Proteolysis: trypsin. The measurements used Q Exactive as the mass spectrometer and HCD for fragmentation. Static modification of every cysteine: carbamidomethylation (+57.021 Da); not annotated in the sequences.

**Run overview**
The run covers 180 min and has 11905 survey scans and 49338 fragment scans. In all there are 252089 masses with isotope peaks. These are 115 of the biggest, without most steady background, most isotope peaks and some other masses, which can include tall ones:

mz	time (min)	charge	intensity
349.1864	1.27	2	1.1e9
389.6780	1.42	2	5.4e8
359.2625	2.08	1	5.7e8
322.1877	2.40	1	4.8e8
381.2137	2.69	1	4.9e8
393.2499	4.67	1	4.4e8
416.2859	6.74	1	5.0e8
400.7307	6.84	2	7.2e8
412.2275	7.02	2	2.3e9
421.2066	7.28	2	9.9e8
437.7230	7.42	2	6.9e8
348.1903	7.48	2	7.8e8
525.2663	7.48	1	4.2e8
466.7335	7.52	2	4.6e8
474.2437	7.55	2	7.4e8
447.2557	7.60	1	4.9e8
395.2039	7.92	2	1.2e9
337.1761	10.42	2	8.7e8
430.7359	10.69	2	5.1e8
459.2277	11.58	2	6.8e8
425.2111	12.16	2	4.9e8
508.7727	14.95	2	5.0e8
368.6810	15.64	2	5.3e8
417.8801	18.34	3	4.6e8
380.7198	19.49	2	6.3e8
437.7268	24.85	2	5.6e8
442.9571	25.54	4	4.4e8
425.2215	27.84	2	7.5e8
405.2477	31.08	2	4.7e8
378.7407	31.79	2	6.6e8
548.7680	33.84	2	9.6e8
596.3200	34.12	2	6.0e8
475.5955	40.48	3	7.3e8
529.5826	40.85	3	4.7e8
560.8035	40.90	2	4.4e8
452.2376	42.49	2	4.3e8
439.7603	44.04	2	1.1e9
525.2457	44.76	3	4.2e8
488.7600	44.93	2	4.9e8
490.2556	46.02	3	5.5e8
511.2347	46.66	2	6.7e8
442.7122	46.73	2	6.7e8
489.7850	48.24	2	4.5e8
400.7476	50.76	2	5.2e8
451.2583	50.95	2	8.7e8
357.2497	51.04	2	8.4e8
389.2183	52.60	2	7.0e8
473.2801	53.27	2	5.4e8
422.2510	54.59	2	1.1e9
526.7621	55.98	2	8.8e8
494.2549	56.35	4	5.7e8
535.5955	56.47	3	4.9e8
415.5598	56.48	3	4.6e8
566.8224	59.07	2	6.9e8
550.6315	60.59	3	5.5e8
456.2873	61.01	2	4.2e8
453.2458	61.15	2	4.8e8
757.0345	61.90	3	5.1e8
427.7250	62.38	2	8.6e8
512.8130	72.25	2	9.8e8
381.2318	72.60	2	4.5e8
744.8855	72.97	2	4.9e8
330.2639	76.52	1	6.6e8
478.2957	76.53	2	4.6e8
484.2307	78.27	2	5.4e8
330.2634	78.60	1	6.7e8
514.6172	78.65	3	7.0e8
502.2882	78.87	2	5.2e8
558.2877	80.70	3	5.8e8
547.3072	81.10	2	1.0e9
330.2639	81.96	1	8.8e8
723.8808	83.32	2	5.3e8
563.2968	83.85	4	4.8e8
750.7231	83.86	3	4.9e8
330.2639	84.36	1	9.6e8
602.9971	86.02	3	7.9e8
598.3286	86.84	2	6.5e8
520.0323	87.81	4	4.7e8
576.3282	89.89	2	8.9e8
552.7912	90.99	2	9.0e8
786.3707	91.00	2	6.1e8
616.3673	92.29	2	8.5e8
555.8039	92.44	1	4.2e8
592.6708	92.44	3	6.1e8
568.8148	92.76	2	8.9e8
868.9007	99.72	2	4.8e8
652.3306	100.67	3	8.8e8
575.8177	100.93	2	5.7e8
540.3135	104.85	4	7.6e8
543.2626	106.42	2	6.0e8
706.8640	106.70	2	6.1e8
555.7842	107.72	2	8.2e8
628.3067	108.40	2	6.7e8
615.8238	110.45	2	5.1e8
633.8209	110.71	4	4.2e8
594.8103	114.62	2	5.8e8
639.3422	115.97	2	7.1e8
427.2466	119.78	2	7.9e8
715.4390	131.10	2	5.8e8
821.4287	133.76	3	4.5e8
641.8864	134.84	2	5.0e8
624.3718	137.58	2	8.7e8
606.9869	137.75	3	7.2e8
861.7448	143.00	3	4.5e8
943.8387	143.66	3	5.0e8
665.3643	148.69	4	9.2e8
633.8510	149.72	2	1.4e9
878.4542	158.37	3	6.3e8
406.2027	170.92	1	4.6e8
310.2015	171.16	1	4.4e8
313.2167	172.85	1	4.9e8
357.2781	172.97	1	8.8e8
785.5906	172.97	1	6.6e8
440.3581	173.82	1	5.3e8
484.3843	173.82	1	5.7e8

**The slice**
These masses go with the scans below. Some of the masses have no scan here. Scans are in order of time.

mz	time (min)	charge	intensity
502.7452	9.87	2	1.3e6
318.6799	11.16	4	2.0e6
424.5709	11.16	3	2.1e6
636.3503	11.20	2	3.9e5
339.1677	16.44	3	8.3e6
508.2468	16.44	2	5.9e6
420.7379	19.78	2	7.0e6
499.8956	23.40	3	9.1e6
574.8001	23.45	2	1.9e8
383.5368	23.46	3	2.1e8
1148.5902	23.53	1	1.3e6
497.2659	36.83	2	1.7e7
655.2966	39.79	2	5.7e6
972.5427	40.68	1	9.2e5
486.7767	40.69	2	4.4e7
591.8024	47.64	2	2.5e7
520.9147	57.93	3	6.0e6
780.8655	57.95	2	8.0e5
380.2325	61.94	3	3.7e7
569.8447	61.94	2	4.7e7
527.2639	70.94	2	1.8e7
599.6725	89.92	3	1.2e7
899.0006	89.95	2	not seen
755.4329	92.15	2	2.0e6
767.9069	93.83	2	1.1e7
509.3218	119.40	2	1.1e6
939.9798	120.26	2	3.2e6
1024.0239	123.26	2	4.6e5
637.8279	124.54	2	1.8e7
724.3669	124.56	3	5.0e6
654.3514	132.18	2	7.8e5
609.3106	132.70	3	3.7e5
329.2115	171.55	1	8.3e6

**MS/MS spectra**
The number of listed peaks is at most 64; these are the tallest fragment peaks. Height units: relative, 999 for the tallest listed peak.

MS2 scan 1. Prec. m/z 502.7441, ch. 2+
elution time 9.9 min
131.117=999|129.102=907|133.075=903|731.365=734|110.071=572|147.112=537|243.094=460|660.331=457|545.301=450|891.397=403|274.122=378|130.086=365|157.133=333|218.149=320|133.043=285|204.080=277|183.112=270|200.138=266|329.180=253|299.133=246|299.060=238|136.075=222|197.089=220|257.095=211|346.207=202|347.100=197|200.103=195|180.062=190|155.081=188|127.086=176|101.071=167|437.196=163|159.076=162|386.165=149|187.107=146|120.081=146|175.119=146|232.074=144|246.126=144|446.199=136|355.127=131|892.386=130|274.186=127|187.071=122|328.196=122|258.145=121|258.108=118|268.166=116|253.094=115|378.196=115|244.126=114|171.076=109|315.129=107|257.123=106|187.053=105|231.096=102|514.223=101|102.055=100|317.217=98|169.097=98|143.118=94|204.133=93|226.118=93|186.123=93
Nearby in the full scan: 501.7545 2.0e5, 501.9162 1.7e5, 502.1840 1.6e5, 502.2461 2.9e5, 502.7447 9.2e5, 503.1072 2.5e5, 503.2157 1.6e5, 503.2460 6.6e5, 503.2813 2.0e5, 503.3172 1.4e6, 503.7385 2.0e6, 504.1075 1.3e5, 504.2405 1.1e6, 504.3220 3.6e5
Best match: ICADAQQAK - 0.99
Annotation:
- y1, 147.112
- y2, 218.149
- y3, 346.207
- y5, 545.301
- y6, 660.331
- y7, 731.365
- y8, 891.397
- y8^2, 446.199
- b2, 274.122
- y1-H2O, 129.102
- y1-NH3, 130.086
- y2-H2O, 200.138
- y3-H2O, 328.196
- y3-NH3, 329.180
- y8-H2O^2, 437.196
- a2, 246.126
- ADA internal, 258.108
- DAQ internal, 315.129
- CAD internal, 347.100
- ADAQ internal, 386.165
- Q immonium, 101.071
- C(cam) immonium, 133.043

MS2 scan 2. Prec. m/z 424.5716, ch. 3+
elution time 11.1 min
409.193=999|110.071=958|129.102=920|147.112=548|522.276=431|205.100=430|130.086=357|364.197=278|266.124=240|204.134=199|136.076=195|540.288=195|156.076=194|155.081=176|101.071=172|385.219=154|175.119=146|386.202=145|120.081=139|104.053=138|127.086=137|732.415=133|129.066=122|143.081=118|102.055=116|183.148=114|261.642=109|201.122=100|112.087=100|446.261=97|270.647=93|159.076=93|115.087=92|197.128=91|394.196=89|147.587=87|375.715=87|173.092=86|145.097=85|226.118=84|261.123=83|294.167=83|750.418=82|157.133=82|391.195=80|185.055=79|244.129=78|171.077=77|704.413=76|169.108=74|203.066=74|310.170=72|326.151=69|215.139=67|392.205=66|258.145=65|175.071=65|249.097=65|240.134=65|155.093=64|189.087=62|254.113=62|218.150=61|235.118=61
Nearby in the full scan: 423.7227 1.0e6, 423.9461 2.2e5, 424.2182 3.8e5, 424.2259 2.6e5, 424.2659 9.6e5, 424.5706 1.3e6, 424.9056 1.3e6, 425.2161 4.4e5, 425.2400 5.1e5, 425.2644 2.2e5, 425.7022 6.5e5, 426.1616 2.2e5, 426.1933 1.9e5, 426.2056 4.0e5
Best match: RHDLPLHQQK - 0.99
Annotation:
- y1, 147.112
- y4, 540.288
- y4^2, 270.647
- y6, 750.418
- y6^2, 375.715
- b2, 294.167
- b2^2, 147.587
- b3, 409.193
- b3^2, 205.100
- b4, 522.276
- b4^2, 261.642
- b5^2, 310.170
- b6, 732.415
- y1-H2O, 129.102
- y1-NH3, 130.086
- y2-NH3, 258.145
- y3-H2O, 385.219
- y3-NH3, 386.202
- a6, 704.413
- HQ internal, 266.124
- Q immonium, 101.071
- H immonium, 110.071
- R-NH3 immonium, 112.087

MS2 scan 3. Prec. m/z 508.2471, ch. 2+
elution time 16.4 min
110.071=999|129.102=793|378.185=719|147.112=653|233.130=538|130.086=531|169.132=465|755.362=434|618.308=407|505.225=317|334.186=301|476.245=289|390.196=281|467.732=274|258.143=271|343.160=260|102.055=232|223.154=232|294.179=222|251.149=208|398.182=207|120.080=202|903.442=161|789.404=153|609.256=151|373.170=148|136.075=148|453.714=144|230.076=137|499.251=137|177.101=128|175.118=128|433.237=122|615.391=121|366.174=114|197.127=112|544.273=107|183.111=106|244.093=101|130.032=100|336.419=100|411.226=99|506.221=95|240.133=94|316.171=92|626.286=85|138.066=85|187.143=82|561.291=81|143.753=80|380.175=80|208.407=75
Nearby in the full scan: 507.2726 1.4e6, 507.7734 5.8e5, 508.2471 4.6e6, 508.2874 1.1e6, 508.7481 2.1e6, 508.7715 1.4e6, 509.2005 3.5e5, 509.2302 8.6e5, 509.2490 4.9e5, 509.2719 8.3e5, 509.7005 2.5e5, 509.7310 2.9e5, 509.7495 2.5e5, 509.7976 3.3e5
Best match: M[Oxidation]LHLDNEK - 0.90
Annotation:
- y1, 147.112
- y3, 390.196
- y4, 505.225
- y5, 618.308
- y6, 755.362
- y6^2, 378.185
- b3, 398.182
- b5, 626.286
- y1-H2O, 129.102
- y1-NH3, 130.086
- y2-H2O, 258.143
- y3-NH3, 373.170
- b2-CH4SO, 197.127
- b3-CH4SO, 334.186
- b3-H2O, 380.175
- a2, 233.130
- p-CH4SO^2, 476.245
- LH-CO internal, 223.154
- DN internal, 230.076
- NE internal, 244.093
- LH internal, 251.149
- LDN internal, 343.160
- HLD internal, 366.174
- E immonium, 102.055
- H immonium, 110.071

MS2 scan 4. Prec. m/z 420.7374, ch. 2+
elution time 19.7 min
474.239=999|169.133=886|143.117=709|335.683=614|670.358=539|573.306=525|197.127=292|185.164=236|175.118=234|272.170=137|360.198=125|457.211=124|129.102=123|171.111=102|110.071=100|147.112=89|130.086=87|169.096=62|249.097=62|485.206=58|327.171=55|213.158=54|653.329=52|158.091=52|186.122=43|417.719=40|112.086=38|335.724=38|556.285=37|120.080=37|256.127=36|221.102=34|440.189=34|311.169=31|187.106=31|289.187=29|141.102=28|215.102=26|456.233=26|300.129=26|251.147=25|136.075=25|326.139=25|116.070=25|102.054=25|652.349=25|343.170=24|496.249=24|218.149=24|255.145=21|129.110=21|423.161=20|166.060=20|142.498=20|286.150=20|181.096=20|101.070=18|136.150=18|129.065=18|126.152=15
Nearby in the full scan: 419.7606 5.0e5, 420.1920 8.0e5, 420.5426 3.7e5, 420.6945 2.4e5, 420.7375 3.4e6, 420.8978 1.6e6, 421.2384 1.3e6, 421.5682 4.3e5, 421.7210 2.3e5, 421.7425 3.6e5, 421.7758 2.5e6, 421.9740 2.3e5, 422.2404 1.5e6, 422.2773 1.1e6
Best match: GLPVNGQR - 0.90
Annotation:
- y1, 175.118
- y3, 360.198
- y4, 474.239
- y5, 573.306
- y6, 670.358
- y6^2, 335.683
- b2, 171.111
- y1-NH3, 158.091
- y2-NH3, 286.150
- y3-NH3, 343.170
- y4-NH3, 457.211
- y5-NH3, 556.285
- y6-NH3, 653.329
- y6-NH3^2, 327.171
- a2, 143.117
- PV-CO internal, 169.133
- PV internal, 197.127
- NGQ internal, 300.129
- PVN internal, 311.169
- PVNGQ internal, 496.249
- Q immonium, 101.070
- R-NH3 immonium, 112.086

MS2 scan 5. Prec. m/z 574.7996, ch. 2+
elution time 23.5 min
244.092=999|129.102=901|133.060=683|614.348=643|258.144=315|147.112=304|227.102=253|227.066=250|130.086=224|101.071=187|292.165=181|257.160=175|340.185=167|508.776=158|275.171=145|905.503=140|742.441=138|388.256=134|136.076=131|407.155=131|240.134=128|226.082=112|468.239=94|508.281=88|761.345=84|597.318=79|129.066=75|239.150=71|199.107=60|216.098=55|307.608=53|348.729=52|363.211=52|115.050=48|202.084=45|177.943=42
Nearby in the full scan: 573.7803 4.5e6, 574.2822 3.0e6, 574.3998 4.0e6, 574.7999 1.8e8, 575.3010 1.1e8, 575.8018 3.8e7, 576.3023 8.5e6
Best match: DQYKPEIQK - 0.99
Annotation:
- y1, 147.112
- y2, 275.171
- y3, 388.256
- y5, 614.348
- y6, 742.441
- y7, 905.503
- b2, 244.092
- b3, 407.155
- b6, 761.345
- y1-H2O, 129.102
- y1-NH3, 130.086
- y2-H2O, 257.160
- y2-NH3, 258.144
- y5-NH3, 597.318
- y6-NH3^2, 363.211
- y8-H2O^2, 508.281
- y8-NH3^2, 508.776
- b2-H2O, 226.082
- b2-NH3, 227.066
- a2, 216.098
- PE-CO internal, 199.107
- PE internal, 227.102
- YK internal, 292.165
- PEI internal, 340.185
- Q immonium, 101.071
- Y immonium, 136.076

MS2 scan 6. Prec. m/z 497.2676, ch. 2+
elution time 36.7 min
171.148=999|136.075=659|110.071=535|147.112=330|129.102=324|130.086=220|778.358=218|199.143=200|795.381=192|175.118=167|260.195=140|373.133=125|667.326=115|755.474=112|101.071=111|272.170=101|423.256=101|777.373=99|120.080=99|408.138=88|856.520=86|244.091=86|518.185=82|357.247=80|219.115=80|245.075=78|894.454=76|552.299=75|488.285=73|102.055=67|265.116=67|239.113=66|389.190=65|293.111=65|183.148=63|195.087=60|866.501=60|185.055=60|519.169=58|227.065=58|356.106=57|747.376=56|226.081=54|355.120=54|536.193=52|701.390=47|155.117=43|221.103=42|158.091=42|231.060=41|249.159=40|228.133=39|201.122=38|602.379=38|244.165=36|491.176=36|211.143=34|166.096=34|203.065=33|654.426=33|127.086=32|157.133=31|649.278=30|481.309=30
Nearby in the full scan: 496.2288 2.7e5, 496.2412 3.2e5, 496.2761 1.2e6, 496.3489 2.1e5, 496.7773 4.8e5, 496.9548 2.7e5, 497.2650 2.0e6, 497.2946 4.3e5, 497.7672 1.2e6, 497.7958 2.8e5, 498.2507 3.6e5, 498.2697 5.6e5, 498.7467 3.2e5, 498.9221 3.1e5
Best match: VVQDEYLK - 0.99
Annotation:
- y1, 147.112
- y2, 260.195
- y3, 423.256
- y4, 552.299
- y5, 667.326
- y6, 795.381
- y7, 894.454
- b2, 199.143
- y1-H2O, 129.102
- y1-NH3, 130.086
- y6-H2O, 777.373
- y6-NH3, 778.358
- y6-H2O^2, 389.190
- a2, 171.148
- DE-H2O internal, 227.065
- VQ internal, 228.133
- QD internal, 244.091
- DE internal, 245.075
- EY-CO internal, 265.116
- EY internal, 293.111
- QDE-H2O internal, 355.120
- QDE internal, 373.133
- DEY internal, 408.138
- QDEY internal, 536.193
- Q immonium, 101.071
- E immonium, 102.055
- Y immonium, 136.075

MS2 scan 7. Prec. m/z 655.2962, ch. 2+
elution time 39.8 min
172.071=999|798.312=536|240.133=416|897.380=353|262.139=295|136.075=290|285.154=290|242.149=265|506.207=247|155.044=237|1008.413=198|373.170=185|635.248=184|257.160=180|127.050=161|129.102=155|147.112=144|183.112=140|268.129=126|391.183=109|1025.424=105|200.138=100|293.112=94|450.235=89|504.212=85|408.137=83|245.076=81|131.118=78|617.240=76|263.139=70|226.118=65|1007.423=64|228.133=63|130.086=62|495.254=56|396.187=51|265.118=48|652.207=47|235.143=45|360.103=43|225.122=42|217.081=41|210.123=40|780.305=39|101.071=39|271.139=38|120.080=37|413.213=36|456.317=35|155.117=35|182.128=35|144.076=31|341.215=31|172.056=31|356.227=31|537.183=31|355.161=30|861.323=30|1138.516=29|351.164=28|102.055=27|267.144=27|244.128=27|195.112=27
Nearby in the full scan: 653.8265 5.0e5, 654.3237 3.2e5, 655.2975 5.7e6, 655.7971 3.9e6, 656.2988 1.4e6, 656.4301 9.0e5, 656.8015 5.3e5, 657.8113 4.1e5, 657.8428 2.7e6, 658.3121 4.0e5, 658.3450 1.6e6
Best match: GNIQVYEDEDK - 0.99
Annotation:
- y1, 147.112
- y2, 262.139
- y3, 391.183
- y4, 506.207
- y5, 635.248
- y6, 798.312
- y7, 897.380
- y9, 1138.516
- b2, 172.071
- b3, 285.154
- b4, 413.213
- y1-H2O, 129.102
- y1-NH3, 130.086
- y2-H2O, 244.128
- y3-H2O, 373.170
- y5-H2O, 617.240
- y6-H2O, 780.305
- y8-H2O, 1007.423
- y8-NH3, 1008.413
- b2-NH3, 155.044
- b3-H2O, 267.144
- b3-NH3, 268.129
- b4-NH3, 396.187
- b5-NH3, 495.254
- a2, 144.076
- a3, 257.160
- NI-CO internal, 200.138
- ED-CO internal, 217.081
- NI internal, 228.133
- VY-CO internal, 235.143
- IQ internal, 242.149
- ED internal, 245.076
- VY internal, 263.139
- YE-CO internal, 265.118
- YE internal, 293.112
- IQV internal, 341.215
- DED internal, 360.103
- YED internal, 408.137
- YEDE internal, 537.183
- Q immonium, 101.071
- E immonium, 102.055
- Y immonium, 136.075

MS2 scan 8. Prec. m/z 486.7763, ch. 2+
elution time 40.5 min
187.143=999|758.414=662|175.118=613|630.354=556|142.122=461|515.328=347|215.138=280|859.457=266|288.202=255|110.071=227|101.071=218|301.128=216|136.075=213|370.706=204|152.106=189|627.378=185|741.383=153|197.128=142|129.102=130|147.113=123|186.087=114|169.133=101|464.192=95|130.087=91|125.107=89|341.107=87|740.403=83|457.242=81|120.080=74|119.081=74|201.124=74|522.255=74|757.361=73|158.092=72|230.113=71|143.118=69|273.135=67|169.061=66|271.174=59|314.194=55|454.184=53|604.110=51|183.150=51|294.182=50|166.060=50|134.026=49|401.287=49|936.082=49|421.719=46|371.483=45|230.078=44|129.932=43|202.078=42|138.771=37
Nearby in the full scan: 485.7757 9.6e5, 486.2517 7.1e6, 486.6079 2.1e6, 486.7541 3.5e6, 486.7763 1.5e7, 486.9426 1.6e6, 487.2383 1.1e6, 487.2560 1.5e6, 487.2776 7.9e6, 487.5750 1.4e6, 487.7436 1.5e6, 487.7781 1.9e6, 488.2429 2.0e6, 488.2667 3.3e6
Best match: LTQDNLIR - 0.99
Annotation:
- y1, 175.118
- y2, 288.202
- y3, 401.287
- y4, 515.328
- y5, 630.354
- y6, 758.414
- y7, 859.457
- b2, 215.138
- y1-NH3, 158.092
- y2-NH3, 271.174
- y6-H2O, 740.403
- y6-NH3, 741.383
- y6-H2O^2, 370.706
- y7-NH3^2, 421.719
- b2-H2O, 197.128
- a2, 187.143
- DN internal, 230.078
- TQ internal, 230.113
- Q immonium, 101.071

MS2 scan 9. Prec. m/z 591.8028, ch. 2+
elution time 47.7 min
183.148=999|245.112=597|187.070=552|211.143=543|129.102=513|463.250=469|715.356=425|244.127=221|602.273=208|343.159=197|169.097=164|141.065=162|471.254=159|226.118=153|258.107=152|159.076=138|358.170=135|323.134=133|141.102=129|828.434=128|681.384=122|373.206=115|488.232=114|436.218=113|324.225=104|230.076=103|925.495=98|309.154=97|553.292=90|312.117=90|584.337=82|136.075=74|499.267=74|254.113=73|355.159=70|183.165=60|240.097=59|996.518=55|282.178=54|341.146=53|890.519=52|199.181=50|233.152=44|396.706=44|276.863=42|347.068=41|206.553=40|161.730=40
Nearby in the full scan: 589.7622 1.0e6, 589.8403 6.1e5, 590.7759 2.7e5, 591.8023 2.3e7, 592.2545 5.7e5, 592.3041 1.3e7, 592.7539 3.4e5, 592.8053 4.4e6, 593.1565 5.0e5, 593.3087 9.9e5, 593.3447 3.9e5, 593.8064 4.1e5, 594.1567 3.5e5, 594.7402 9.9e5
Best match: ADAPILNDKPE - 0.99
Annotation:
- y2, 245.112
- y3, 373.206
- y4, 488.232
- y5, 602.273
- y6, 715.356
- y7, 828.434
- y8, 925.495
- y8^2, 463.250
- b2, 187.070
- b3, 258.107
- b4, 355.159
- b3-H2O, 240.097
- a2, 159.076
- API internal, 282.178
- PIL internal, 324.225
- LND internal, 343.159
- NDK internal, 358.170
- LNDK internal, 471.254
- PILND internal, 553.292

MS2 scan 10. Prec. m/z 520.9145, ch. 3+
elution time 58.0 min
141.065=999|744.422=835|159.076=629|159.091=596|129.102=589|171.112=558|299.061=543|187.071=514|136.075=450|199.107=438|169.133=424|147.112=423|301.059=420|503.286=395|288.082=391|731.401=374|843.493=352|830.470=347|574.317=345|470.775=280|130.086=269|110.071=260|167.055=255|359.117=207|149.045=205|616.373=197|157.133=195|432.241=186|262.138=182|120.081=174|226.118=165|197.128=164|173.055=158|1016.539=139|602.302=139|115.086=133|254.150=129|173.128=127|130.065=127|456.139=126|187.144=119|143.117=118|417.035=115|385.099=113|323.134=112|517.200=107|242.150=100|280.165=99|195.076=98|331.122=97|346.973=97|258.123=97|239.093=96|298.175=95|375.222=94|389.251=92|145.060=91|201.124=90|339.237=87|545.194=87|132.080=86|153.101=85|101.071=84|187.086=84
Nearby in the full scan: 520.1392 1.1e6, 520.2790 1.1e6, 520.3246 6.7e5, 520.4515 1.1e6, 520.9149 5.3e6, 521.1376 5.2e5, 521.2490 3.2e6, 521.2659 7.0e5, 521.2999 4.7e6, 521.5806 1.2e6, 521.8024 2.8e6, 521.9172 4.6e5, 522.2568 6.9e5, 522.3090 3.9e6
Best match: ADN[Deamidated]GDAWVDINNKK - 0.90
Annotation:
- y1, 147.112
- y3, 389.251
- y4, 503.286
- y5, 616.373
- y6, 731.401
- y7, 830.470
- y8, 1016.539
- b2, 187.071
- b4, 359.117
- y1-H2O, 129.102
- y1-NH3, 130.086
- b5-H2O, 456.139
- a2, 159.076
- a4, 331.122
- DN[Deamidated]G internal, 288.082
- W immonium, 159.091

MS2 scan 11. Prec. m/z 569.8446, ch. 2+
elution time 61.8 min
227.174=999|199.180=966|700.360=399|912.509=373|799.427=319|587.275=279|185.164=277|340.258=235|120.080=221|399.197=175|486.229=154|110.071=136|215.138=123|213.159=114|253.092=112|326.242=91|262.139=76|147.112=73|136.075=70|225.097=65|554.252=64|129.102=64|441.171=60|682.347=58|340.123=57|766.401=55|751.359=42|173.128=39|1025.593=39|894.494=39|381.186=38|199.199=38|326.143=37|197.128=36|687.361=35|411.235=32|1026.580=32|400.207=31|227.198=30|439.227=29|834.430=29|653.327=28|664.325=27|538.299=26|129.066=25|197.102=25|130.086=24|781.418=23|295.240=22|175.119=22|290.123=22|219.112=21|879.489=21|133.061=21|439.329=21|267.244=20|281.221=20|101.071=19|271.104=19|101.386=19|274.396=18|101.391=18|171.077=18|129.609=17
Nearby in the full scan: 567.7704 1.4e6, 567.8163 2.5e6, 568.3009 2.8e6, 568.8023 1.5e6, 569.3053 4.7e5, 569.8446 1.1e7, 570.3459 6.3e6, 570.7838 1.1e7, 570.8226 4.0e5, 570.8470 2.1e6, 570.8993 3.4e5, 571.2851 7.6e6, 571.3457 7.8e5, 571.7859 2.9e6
Best match: ILLVLTSHDK - 0.99
Annotation:
- y1, 147.112
- y2, 262.139
- y3, 399.197
- y4, 486.229
- y5, 587.275
- y6, 700.360
- y7, 799.427
- y8, 912.509
- y9, 1025.593
- b2, 227.174
- b3, 340.258
- b4, 439.329
- y1-H2O, 129.102
- y1-NH3, 130.086
- y3-H2O, 381.186
- y6-H2O, 682.347
- y7-H2O, 781.418
- y8-H2O, 894.494
- a2, 199.180
- LV-CO internal, 185.164
- SH-CO internal, 197.102
- LT-H2O internal, 197.128
- LV internal, 213.159
- LT internal, 215.138
- SH internal, 225.097
- HD internal, 253.092
- TSH internal, 326.143
- LLV internal, 326.242
- SHD internal, 340.123
- LTSH internal, 439.227
- TSHD internal, 441.171
- H immonium, 110.071

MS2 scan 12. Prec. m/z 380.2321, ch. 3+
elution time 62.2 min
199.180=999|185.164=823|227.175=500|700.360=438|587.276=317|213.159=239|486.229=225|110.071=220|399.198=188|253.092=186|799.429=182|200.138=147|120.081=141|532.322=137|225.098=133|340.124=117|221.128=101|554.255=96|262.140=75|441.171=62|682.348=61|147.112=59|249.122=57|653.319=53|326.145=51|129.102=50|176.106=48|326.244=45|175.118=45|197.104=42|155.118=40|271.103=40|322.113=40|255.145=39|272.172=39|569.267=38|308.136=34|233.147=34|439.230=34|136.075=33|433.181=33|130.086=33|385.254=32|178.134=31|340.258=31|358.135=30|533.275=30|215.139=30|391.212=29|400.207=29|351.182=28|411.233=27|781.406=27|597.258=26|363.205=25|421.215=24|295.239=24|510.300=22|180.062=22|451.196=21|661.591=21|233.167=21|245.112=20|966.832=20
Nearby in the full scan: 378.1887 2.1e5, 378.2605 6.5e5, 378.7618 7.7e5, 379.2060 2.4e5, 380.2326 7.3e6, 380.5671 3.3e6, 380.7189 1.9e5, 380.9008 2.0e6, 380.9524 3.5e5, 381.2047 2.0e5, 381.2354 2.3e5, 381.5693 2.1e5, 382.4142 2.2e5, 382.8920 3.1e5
Same neutral mass as scan 11, in a different charge state and at about the same time. The peaks in common include that scan's b3, y1, y2, y3, y4, y5, y6 and y7.
Best match: ILLVLTSHDK - 0.99
Annotation:
- y1, 147.112
- y2, 262.140
- y3, 399.198
- y4, 486.229
- y5, 587.276
- y6, 700.360
- y7, 799.429
- b2, 227.175
- b3, 340.258
- y1-H2O, 129.102
- y1-NH3, 130.086
- y2-NH3, 245.112
- y5-H2O, 569.267
- y6-H2O, 682.348
- y7-H2O^2, 391.212
- a2, 199.180
- LV-CO internal, 185.164
- SH-CO internal, 197.104
- LV internal, 213.159
- LT internal, 215.139
- SH internal, 225.098
- HD internal, 253.092
- TSH-H2O internal, 308.136
- SHD-H2O internal, 322.113
- TSH internal, 326.145
- LLV internal, 326.244
- SHD internal, 340.124
- LTSH internal, 439.230
- TSHD internal, 441.171
- H immonium, 110.071

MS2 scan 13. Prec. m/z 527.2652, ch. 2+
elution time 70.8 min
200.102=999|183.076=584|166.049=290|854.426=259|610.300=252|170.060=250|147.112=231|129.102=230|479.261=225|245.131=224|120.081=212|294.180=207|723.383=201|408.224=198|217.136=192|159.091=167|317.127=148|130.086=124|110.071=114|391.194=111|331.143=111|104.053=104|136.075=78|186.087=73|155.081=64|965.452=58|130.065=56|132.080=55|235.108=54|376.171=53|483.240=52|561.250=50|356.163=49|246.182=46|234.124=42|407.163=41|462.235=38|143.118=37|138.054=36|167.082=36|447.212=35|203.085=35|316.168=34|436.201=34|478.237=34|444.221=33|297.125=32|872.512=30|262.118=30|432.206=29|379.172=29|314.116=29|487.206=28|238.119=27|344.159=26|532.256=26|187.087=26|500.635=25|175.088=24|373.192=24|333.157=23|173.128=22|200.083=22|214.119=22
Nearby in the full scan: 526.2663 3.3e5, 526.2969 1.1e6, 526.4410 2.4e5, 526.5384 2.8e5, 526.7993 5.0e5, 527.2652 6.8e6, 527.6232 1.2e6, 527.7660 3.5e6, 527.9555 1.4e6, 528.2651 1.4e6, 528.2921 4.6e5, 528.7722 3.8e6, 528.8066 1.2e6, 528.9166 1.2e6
Best match: AQMLMANFK - 0.99
Annotation:
- y1, 147.112
- y2, 294.180
- y3, 408.224
- y4, 479.261
- y5, 610.300
- y6, 723.383
- y7, 854.426
- b2, 200.102
- b3, 331.143
- y1-H2O, 129.102
- y1-NH3, 130.086
- y3-NH3, 391.194
- y4-NH3, 462.235
- y8-NH3, 965.452
- b2-NH3, 183.076
- b3-NH3, 314.116
- MA-CO internal, 175.088
- AN internal, 186.087
- MA internal, 203.085
- ML-CO internal, 217.136
- NF-CO internal, 234.124
- ML internal, 245.131
- NF internal, 262.118
- LMA internal, 316.168
- MAN internal, 317.127
- ANF internal, 333.157
- QML internal, 373.192
- MLM internal, 376.171
- M immonium, 104.053
- F immonium, 120.081

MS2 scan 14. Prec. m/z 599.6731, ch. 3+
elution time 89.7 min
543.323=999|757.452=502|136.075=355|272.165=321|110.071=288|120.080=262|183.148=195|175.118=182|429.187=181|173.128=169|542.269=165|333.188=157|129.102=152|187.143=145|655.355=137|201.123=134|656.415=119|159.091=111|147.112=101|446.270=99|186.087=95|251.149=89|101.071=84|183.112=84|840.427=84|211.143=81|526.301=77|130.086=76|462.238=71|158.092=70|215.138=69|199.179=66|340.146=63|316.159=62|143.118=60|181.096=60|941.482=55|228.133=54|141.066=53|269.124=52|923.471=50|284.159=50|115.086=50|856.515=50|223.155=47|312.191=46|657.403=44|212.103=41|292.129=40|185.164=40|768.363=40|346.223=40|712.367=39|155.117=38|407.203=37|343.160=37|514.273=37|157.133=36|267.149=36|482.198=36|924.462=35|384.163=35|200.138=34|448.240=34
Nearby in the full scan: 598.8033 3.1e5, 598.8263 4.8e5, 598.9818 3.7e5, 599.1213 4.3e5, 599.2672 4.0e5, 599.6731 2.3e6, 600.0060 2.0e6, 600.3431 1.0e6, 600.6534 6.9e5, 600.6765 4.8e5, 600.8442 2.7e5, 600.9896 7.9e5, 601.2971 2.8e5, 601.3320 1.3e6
Best match: YQHLIGQTVTLPITGR - 0.99
Annotation:
- y1, 175.118
- y3, 333.188
- y4, 446.270
- y5, 543.323
- y5^2, 272.165
- y6, 656.415
- y7, 757.452
- y8, 856.515
- b2, 292.129
- b3, 429.187
- b4, 542.269
- b5, 655.355
- b6, 712.367
- b7, 840.427
- b8, 941.482
- y1-NH3, 158.092
- y3-NH3, 316.159
- y5-NH3, 526.301
- b8-H2O, 923.471
- b8-NH3, 924.462
- b8-H2O^2, 462.238
- a4, 514.273
- TV-CO internal, 173.128
- TV-H2O internal, 183.112
- LP-CO internal, 183.148
- GQ internal, 186.087
- TL-CO internal, 187.143
- TV internal, 201.123
- LP internal, 211.143
- TL internal, 215.138
- HL-CO internal, 223.155
- HL internal, 251.149
- TLP internal, 312.191
- Q immonium, 101.071
- H immonium, 110.071
- Y immonium, 136.075

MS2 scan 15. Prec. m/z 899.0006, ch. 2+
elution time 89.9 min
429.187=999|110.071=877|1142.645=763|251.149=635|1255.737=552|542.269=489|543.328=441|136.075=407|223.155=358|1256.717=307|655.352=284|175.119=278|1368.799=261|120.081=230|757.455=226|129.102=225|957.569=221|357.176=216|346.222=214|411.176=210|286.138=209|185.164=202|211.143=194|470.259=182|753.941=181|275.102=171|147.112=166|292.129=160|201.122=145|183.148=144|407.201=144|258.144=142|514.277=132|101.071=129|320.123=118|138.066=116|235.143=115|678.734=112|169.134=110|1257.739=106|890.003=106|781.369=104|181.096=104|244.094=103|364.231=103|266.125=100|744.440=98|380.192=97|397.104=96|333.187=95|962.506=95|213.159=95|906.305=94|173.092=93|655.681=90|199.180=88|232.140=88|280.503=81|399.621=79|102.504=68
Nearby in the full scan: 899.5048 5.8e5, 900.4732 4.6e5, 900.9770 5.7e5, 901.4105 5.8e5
The same neutral mass as scan 14, at another charge and at about the same time. Recurring here: that scan's b2, b3, b4, b5, y1, y3, y5 and y7.
Best match: YQHLIGQTVTLPITGR - 0.99
Annotation:
- y1, 175.119
- y2, 232.140
- y3, 333.187
- y5, 543.328
- y7, 757.455
- y9, 957.569
- y11, 1142.645
- y12, 1255.737
- b2, 292.129
- b3, 429.187
- b4, 542.269
- b5, 655.352
- y14-H2O^2, 744.440
- b2-NH3, 275.102
- b3-H2O, 411.176
- a4, 514.277
- p-H2O^2, 890.003
- LP-CO internal, 183.148
- TV internal, 201.122
- LP internal, 211.143
- HL-CO internal, 223.155
- HL internal, 251.149
- QH internal, 266.125
- HLI internal, 364.231
- Q immonium, 101.071
- H immonium, 110.071
- Y immonium, 136.075

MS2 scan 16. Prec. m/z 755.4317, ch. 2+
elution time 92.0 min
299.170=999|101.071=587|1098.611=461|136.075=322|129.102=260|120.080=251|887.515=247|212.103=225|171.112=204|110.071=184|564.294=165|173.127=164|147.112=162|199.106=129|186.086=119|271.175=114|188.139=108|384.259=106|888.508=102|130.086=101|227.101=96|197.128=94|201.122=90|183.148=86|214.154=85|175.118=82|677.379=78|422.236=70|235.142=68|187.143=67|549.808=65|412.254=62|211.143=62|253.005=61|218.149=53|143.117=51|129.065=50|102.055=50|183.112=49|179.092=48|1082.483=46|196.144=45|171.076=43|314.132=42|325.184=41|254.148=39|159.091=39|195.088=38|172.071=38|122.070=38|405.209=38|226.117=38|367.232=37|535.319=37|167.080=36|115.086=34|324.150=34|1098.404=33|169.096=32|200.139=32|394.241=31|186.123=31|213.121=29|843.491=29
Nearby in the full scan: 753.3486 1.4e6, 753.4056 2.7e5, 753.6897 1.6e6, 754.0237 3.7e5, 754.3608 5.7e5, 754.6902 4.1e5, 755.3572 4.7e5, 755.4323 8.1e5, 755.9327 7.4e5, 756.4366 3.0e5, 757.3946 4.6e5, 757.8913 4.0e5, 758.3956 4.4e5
Best match: LGQIPNPLINTTTK - 0.99
Annotation:
- y1, 147.112
- y5, 564.294
- y6, 677.379
- y8, 887.515
- y10, 1098.611
- y10^2, 549.808
- b2, 171.112
- b3, 299.170
- b4, 412.254
- y1-H2O, 129.102
- y1-NH3, 130.086
- b4-H2O, 394.241
- a2, 143.117
- a3, 271.175
- a4, 384.259
- IPN internal, 325.184
- IPNP internal, 422.236
- PNPLI internal, 535.319
- Q immonium, 101.071

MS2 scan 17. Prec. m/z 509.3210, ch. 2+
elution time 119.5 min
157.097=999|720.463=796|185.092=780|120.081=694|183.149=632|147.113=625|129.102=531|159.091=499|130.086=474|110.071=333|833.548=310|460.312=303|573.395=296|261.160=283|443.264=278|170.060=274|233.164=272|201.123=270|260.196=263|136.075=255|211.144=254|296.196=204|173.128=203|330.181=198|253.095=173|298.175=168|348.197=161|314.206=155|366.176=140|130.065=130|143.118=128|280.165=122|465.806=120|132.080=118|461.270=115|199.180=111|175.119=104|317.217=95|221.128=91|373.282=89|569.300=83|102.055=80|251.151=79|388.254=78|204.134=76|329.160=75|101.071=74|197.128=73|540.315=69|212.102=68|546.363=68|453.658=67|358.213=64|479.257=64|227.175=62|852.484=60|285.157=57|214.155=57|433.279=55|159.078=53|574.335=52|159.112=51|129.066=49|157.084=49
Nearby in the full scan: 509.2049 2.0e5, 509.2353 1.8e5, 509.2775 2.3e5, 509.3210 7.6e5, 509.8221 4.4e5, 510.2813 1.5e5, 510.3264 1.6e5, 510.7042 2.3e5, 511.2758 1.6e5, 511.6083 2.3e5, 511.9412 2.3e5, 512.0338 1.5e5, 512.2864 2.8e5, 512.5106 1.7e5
Best match: SPIFISLLK - 0.99
Annotation:
- y1, 147.113
- y2, 260.196
- y3, 373.282
- y4, 460.312
- y5, 573.395
- y6, 720.463
- y7, 833.548
- y8^2, 465.806
- b2, 185.092
- b3, 298.175
- y1-H2O, 129.102
- y1-NH3, 130.086
- b3-H2O, 280.165
- b5-H2O, 540.315
- a2, 157.097
- IS-CO internal, 173.128
- PI-CO internal, 183.149
- LL-CO internal, 199.180
- IS internal, 201.123
- PI internal, 211.144
- LL internal, 227.175
- IF-CO internal, 233.164
- IF internal, 261.160
- ISL-H2O internal, 296.196
- ISL internal, 314.206
- PIF internal, 358.213
- F immonium, 120.081

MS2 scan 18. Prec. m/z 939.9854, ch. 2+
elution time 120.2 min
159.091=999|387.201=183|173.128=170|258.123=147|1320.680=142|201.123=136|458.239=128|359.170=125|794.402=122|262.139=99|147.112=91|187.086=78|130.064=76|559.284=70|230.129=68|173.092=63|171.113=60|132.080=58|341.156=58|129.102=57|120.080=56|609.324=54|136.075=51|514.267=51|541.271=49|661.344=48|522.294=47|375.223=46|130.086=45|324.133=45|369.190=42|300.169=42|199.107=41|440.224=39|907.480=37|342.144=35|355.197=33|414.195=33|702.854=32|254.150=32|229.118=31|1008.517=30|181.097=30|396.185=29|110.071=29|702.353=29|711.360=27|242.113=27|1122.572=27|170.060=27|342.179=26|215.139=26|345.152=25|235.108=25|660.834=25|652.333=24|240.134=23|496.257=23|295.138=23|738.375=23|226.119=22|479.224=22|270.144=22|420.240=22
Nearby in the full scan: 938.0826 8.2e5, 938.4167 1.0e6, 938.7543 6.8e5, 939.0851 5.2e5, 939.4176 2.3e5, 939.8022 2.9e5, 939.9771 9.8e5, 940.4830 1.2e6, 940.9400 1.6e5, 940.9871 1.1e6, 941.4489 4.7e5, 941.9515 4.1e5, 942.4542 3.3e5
Best match: SLWATPTNTLGQSFIDK - 0.99
Annotation:
- y1, 147.112
- y2, 262.139
- y3, 375.223
- y4, 522.294
- y5, 609.324
- y7, 794.402
- y8, 907.480
- y9, 1008.517
- y10, 1122.572
- y12, 1320.680
- y12^2, 660.834
- y13^2, 711.360
- b2, 201.123
- b3, 387.201
- b4, 458.239
- b5, 559.284
- y1-H2O, 129.102
- y1-NH3, 130.086
- y9-NH3^2, 496.257
- y12-NH3^2, 652.333
- y13-H2O^2, 702.353
- y13-NH3^2, 702.854
- y14-NH3^2, 738.375
- b3-H2O, 369.190
- b4-H2O, 440.224
- b5-H2O, 541.271
- a2, 173.128
- LG internal, 171.113
- AT internal, 173.092
- TP-H2O internal, 181.097
- TP internal, 199.107
- TL internal, 215.139
- ID internal, 229.118
- WA-CO internal, 230.129
- SF internal, 235.108
- WA internal, 258.123
- ATP internal, 270.144
- LW internal, 300.169
- WAT internal, 359.170
- TPTN internal, 414.195
- F immonium, 120.080
- W immonium, 159.091

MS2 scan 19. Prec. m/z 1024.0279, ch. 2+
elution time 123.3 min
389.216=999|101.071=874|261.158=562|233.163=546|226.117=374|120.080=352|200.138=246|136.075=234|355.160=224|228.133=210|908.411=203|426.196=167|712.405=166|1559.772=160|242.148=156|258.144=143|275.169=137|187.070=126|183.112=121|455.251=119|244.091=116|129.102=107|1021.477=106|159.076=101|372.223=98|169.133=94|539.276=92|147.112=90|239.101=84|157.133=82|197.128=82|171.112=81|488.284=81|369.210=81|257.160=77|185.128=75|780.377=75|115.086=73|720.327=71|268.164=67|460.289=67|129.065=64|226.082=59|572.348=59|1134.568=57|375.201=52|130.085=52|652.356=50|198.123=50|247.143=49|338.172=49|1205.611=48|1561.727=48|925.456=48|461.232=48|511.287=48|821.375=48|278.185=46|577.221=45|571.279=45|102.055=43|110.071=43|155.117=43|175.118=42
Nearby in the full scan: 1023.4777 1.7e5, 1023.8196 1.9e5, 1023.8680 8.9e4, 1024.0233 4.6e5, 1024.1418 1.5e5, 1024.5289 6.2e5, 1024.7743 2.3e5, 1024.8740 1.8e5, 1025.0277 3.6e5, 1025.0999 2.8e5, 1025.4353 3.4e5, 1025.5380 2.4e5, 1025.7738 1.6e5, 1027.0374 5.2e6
Best match: FLQVPQEALISTMQADQK - 0.99
Annotation:
- y1, 147.112
- y2, 275.169
- y4, 461.232
- y6, 720.327
- y7, 821.375
- y8, 908.411
- y9, 1021.477
- y10, 1134.568
- y11, 1205.611
- y14, 1559.772
- y14^2, 780.377
- b2, 261.158
- b3, 389.216
- b4, 488.284
- y1-H2O, 129.102
- y1-NH3, 130.085
- y2-H2O, 257.160
- y2-NH3, 258.144
- y5-H2O, 571.279
- a2, 233.163
- a4, 460.289
- AL-CO internal, 157.133
- AD-CO internal, 159.076
- VP-CO internal, 169.133
- AL internal, 185.128
- AD internal, 187.070
- VP internal, 197.128
- PQ-CO internal, 198.123
- QV-CO internal, 200.138
- PQ internal, 226.117
- QV internal, 228.133
- LQ internal, 242.148
- DQ internal, 244.091
- PQE internal, 355.160
- PQEA internal, 426.196
- PQEAL internal, 539.276
- Q immonium, 101.071
- E immonium, 102.055
- F immonium, 120.080

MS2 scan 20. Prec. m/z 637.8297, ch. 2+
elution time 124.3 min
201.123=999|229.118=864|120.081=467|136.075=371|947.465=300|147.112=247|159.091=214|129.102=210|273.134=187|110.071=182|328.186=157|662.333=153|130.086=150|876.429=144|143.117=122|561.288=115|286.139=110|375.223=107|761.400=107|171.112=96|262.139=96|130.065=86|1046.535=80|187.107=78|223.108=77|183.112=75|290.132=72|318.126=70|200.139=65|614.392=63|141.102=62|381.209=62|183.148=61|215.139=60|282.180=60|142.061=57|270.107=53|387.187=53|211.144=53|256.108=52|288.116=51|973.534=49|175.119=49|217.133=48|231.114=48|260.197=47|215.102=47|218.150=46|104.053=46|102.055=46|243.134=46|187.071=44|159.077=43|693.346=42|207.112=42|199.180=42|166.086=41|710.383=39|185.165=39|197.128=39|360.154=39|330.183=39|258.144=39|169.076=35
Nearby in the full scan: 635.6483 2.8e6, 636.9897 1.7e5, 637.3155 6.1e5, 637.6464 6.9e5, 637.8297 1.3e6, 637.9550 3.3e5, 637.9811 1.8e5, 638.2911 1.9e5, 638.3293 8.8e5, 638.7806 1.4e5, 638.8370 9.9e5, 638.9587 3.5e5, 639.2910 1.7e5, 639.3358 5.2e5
Best match: DLVADVTGELDK - 0.99
Annotation:
- y1, 147.112
- y2, 262.139
- y3, 375.223
- y5, 561.288
- y6, 662.333
- y7, 761.400
- y7^2, 381.209
- y8, 876.429
- y9, 947.465
- y10, 1046.535
- b2, 229.118
- b3, 328.186
- y1-H2O, 129.102
- y1-NH3, 130.086
- a2, 201.123
- VA-CO internal, 143.117
- TG internal, 159.077
- VA internal, 171.112
- AD internal, 187.071
- DV-CO internal, 187.107
- DV internal, 215.102
- EL-CO internal, 215.139
- EL internal, 243.134
- VTG internal, 258.144
- TGE-H2O internal, 270.107
- VAD internal, 286.139
- TGE internal, 288.116
- ADVT internal, 387.187
- E immonium, 102.055

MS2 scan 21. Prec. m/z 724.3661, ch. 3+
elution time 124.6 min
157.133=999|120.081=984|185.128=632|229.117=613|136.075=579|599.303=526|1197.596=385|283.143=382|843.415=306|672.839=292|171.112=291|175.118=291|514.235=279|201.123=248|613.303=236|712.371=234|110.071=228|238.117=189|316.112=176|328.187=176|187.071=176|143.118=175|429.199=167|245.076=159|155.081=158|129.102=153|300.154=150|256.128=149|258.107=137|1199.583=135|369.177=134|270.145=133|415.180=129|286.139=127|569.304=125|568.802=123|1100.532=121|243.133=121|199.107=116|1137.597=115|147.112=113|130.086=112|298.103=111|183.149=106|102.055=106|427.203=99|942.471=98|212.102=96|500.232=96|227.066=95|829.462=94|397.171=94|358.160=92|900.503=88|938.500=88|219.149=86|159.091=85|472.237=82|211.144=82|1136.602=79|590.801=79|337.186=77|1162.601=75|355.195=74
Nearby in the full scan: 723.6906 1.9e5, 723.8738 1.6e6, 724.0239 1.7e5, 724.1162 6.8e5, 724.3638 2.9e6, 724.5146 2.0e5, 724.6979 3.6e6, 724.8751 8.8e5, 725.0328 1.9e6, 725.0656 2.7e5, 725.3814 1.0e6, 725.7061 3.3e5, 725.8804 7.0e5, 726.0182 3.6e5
Best match: ALEDAVEVFPGTVMVVSHDR - 0.99
Annotation:
- y1, 175.118
- y3, 427.203
- y4, 514.235
- y5, 613.303
- y6, 712.371
- y7, 843.415
- y8, 942.471
- y10, 1100.532
- y11, 1197.596
- y12^2, 672.839
- b2, 185.128
- b4, 429.199
- b5, 500.232
- b6, 599.303
- a2, 157.133
- a5, 472.237
- AV-CO internal, 143.118
- PG internal, 155.081
- AV internal, 171.112
- DA internal, 187.071
- TV internal, 201.123
- ED-H2O internal, 227.066
- VE internal, 229.117
- PGT-H2O internal, 238.117
- LE internal, 243.133
- ED internal, 245.076
- PGT internal, 256.128
- DAV internal, 286.139
- EDA-H2O internal, 298.103
- AVE internal, 300.154
- EDA internal, 316.112
- VEV internal, 328.187
- PGTV internal, 355.195
- LED internal, 358.160
- EDAV internal, 415.180
- E immonium, 102.055
- H immonium, 110.071
- F immonium, 120.081

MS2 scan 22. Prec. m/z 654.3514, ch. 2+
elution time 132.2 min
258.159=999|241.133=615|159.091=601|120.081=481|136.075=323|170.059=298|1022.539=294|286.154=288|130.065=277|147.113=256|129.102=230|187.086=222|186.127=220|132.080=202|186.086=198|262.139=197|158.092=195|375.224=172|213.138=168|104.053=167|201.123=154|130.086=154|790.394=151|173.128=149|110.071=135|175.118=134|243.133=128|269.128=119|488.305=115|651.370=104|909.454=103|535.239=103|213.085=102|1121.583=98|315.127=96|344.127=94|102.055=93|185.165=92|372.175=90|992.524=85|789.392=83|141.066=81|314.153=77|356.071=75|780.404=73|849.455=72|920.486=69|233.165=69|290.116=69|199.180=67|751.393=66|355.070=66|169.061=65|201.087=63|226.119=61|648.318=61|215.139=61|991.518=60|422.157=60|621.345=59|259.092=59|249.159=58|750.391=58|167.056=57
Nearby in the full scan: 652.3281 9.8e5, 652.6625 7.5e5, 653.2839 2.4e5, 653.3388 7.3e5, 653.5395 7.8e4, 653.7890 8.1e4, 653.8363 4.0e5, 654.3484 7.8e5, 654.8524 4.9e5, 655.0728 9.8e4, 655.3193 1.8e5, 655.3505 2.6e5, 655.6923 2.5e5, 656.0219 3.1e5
Best match: WVLEEYLLDK - 0.99
Annotation:
- y1, 147.113
- y2, 262.139
- y3, 375.224
- y4, 488.305
- y5, 651.370
- y7, 909.454
- y8, 1022.539
- b2, 286.154
- y1-H2O, 129.102
- y1-NH3, 130.086
- a2, 258.159
- LEE internal, 372.175
- EEY internal, 422.157
- LEEY internal, 535.239
- E immonium, 102.055
- Y immonium, 136.075
- W immonium, 159.091

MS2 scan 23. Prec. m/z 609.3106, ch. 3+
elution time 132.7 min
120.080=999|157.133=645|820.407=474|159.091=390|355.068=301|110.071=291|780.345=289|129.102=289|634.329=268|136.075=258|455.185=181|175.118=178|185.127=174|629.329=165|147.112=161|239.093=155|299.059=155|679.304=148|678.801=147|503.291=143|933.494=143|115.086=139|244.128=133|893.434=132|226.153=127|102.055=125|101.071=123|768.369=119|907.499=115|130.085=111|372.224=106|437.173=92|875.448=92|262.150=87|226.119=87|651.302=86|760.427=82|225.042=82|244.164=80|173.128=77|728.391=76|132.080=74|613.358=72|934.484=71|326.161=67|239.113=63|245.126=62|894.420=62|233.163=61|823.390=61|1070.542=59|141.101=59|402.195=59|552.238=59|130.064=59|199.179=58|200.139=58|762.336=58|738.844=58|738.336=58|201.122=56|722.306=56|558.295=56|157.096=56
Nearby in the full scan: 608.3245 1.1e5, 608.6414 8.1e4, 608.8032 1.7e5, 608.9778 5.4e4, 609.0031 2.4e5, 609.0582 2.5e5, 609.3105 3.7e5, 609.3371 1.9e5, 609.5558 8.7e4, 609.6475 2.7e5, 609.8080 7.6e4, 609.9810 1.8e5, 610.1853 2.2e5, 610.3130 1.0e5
Best match: HTSEPVEIIWMQLSR - 0.99
Annotation:
- y1, 175.118
- y2, 262.150
- y4, 503.291
- y5, 634.329
- y6, 820.407
- y7, 933.494
- b2, 239.113
- b4, 455.185
- b5, 552.238
- b6, 651.302
- b6^2, 326.161
- b7, 780.345
- b8, 893.434
- y2-NH3, 245.126
- y6-NH3^2, 402.195
- y10-NH3^2, 629.329
- b4-H2O, 437.173
- b7-H2O, 762.336
- Q immonium, 101.071
- E immonium, 102.055
- H immonium, 110.071
- W immonium, 159.091

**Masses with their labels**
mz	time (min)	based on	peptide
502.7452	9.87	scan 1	ICADAQQAK
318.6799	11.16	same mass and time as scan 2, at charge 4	RHDLPLHQQK
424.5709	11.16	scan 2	RHDLPLHQQK
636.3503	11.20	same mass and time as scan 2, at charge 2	RHDLPLHQQK
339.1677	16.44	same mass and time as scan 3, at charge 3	M[Oxidation]LHLDNEK
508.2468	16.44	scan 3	M[Oxidation]LHLDNEK
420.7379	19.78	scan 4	GLPVNGQR
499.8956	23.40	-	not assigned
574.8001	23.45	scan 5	DQYKPEIQK
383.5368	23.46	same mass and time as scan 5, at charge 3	DQYKPEIQK
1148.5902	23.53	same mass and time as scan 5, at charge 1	DQYKPEIQK
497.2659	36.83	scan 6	VVQDEYLK
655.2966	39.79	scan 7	GNIQVYEDEDK
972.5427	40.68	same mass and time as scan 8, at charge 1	LTQDNLIR
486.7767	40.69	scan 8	LTQDNLIR
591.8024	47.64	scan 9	ADAPILNDKPE
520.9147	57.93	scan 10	ADN[Deamidated]GDAWVDINNKK
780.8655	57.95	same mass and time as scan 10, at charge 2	ADN[Deamidated]GDAWVDINNKK
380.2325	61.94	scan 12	ILLVLTSHDK
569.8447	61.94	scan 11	ILLVLTSHDK
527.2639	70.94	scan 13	AQMLMANFK
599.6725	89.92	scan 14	YQHLIGQTVTLPITGR
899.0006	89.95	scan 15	YQHLIGQTVTLPITGR
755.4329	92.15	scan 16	LGQIPNPLINTTTK
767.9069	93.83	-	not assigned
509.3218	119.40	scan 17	SPIFISLLK
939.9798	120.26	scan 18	SLWATPTNTLGQSFIDK
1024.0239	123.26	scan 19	FLQVPQEALISTMQADQK
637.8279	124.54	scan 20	DLVADVTGELDK
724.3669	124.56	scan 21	ALEDAVEVFPGTVMVVSHDR
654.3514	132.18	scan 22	WVLEEYLLDK
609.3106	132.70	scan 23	HTSEPVEIIWMQLSR
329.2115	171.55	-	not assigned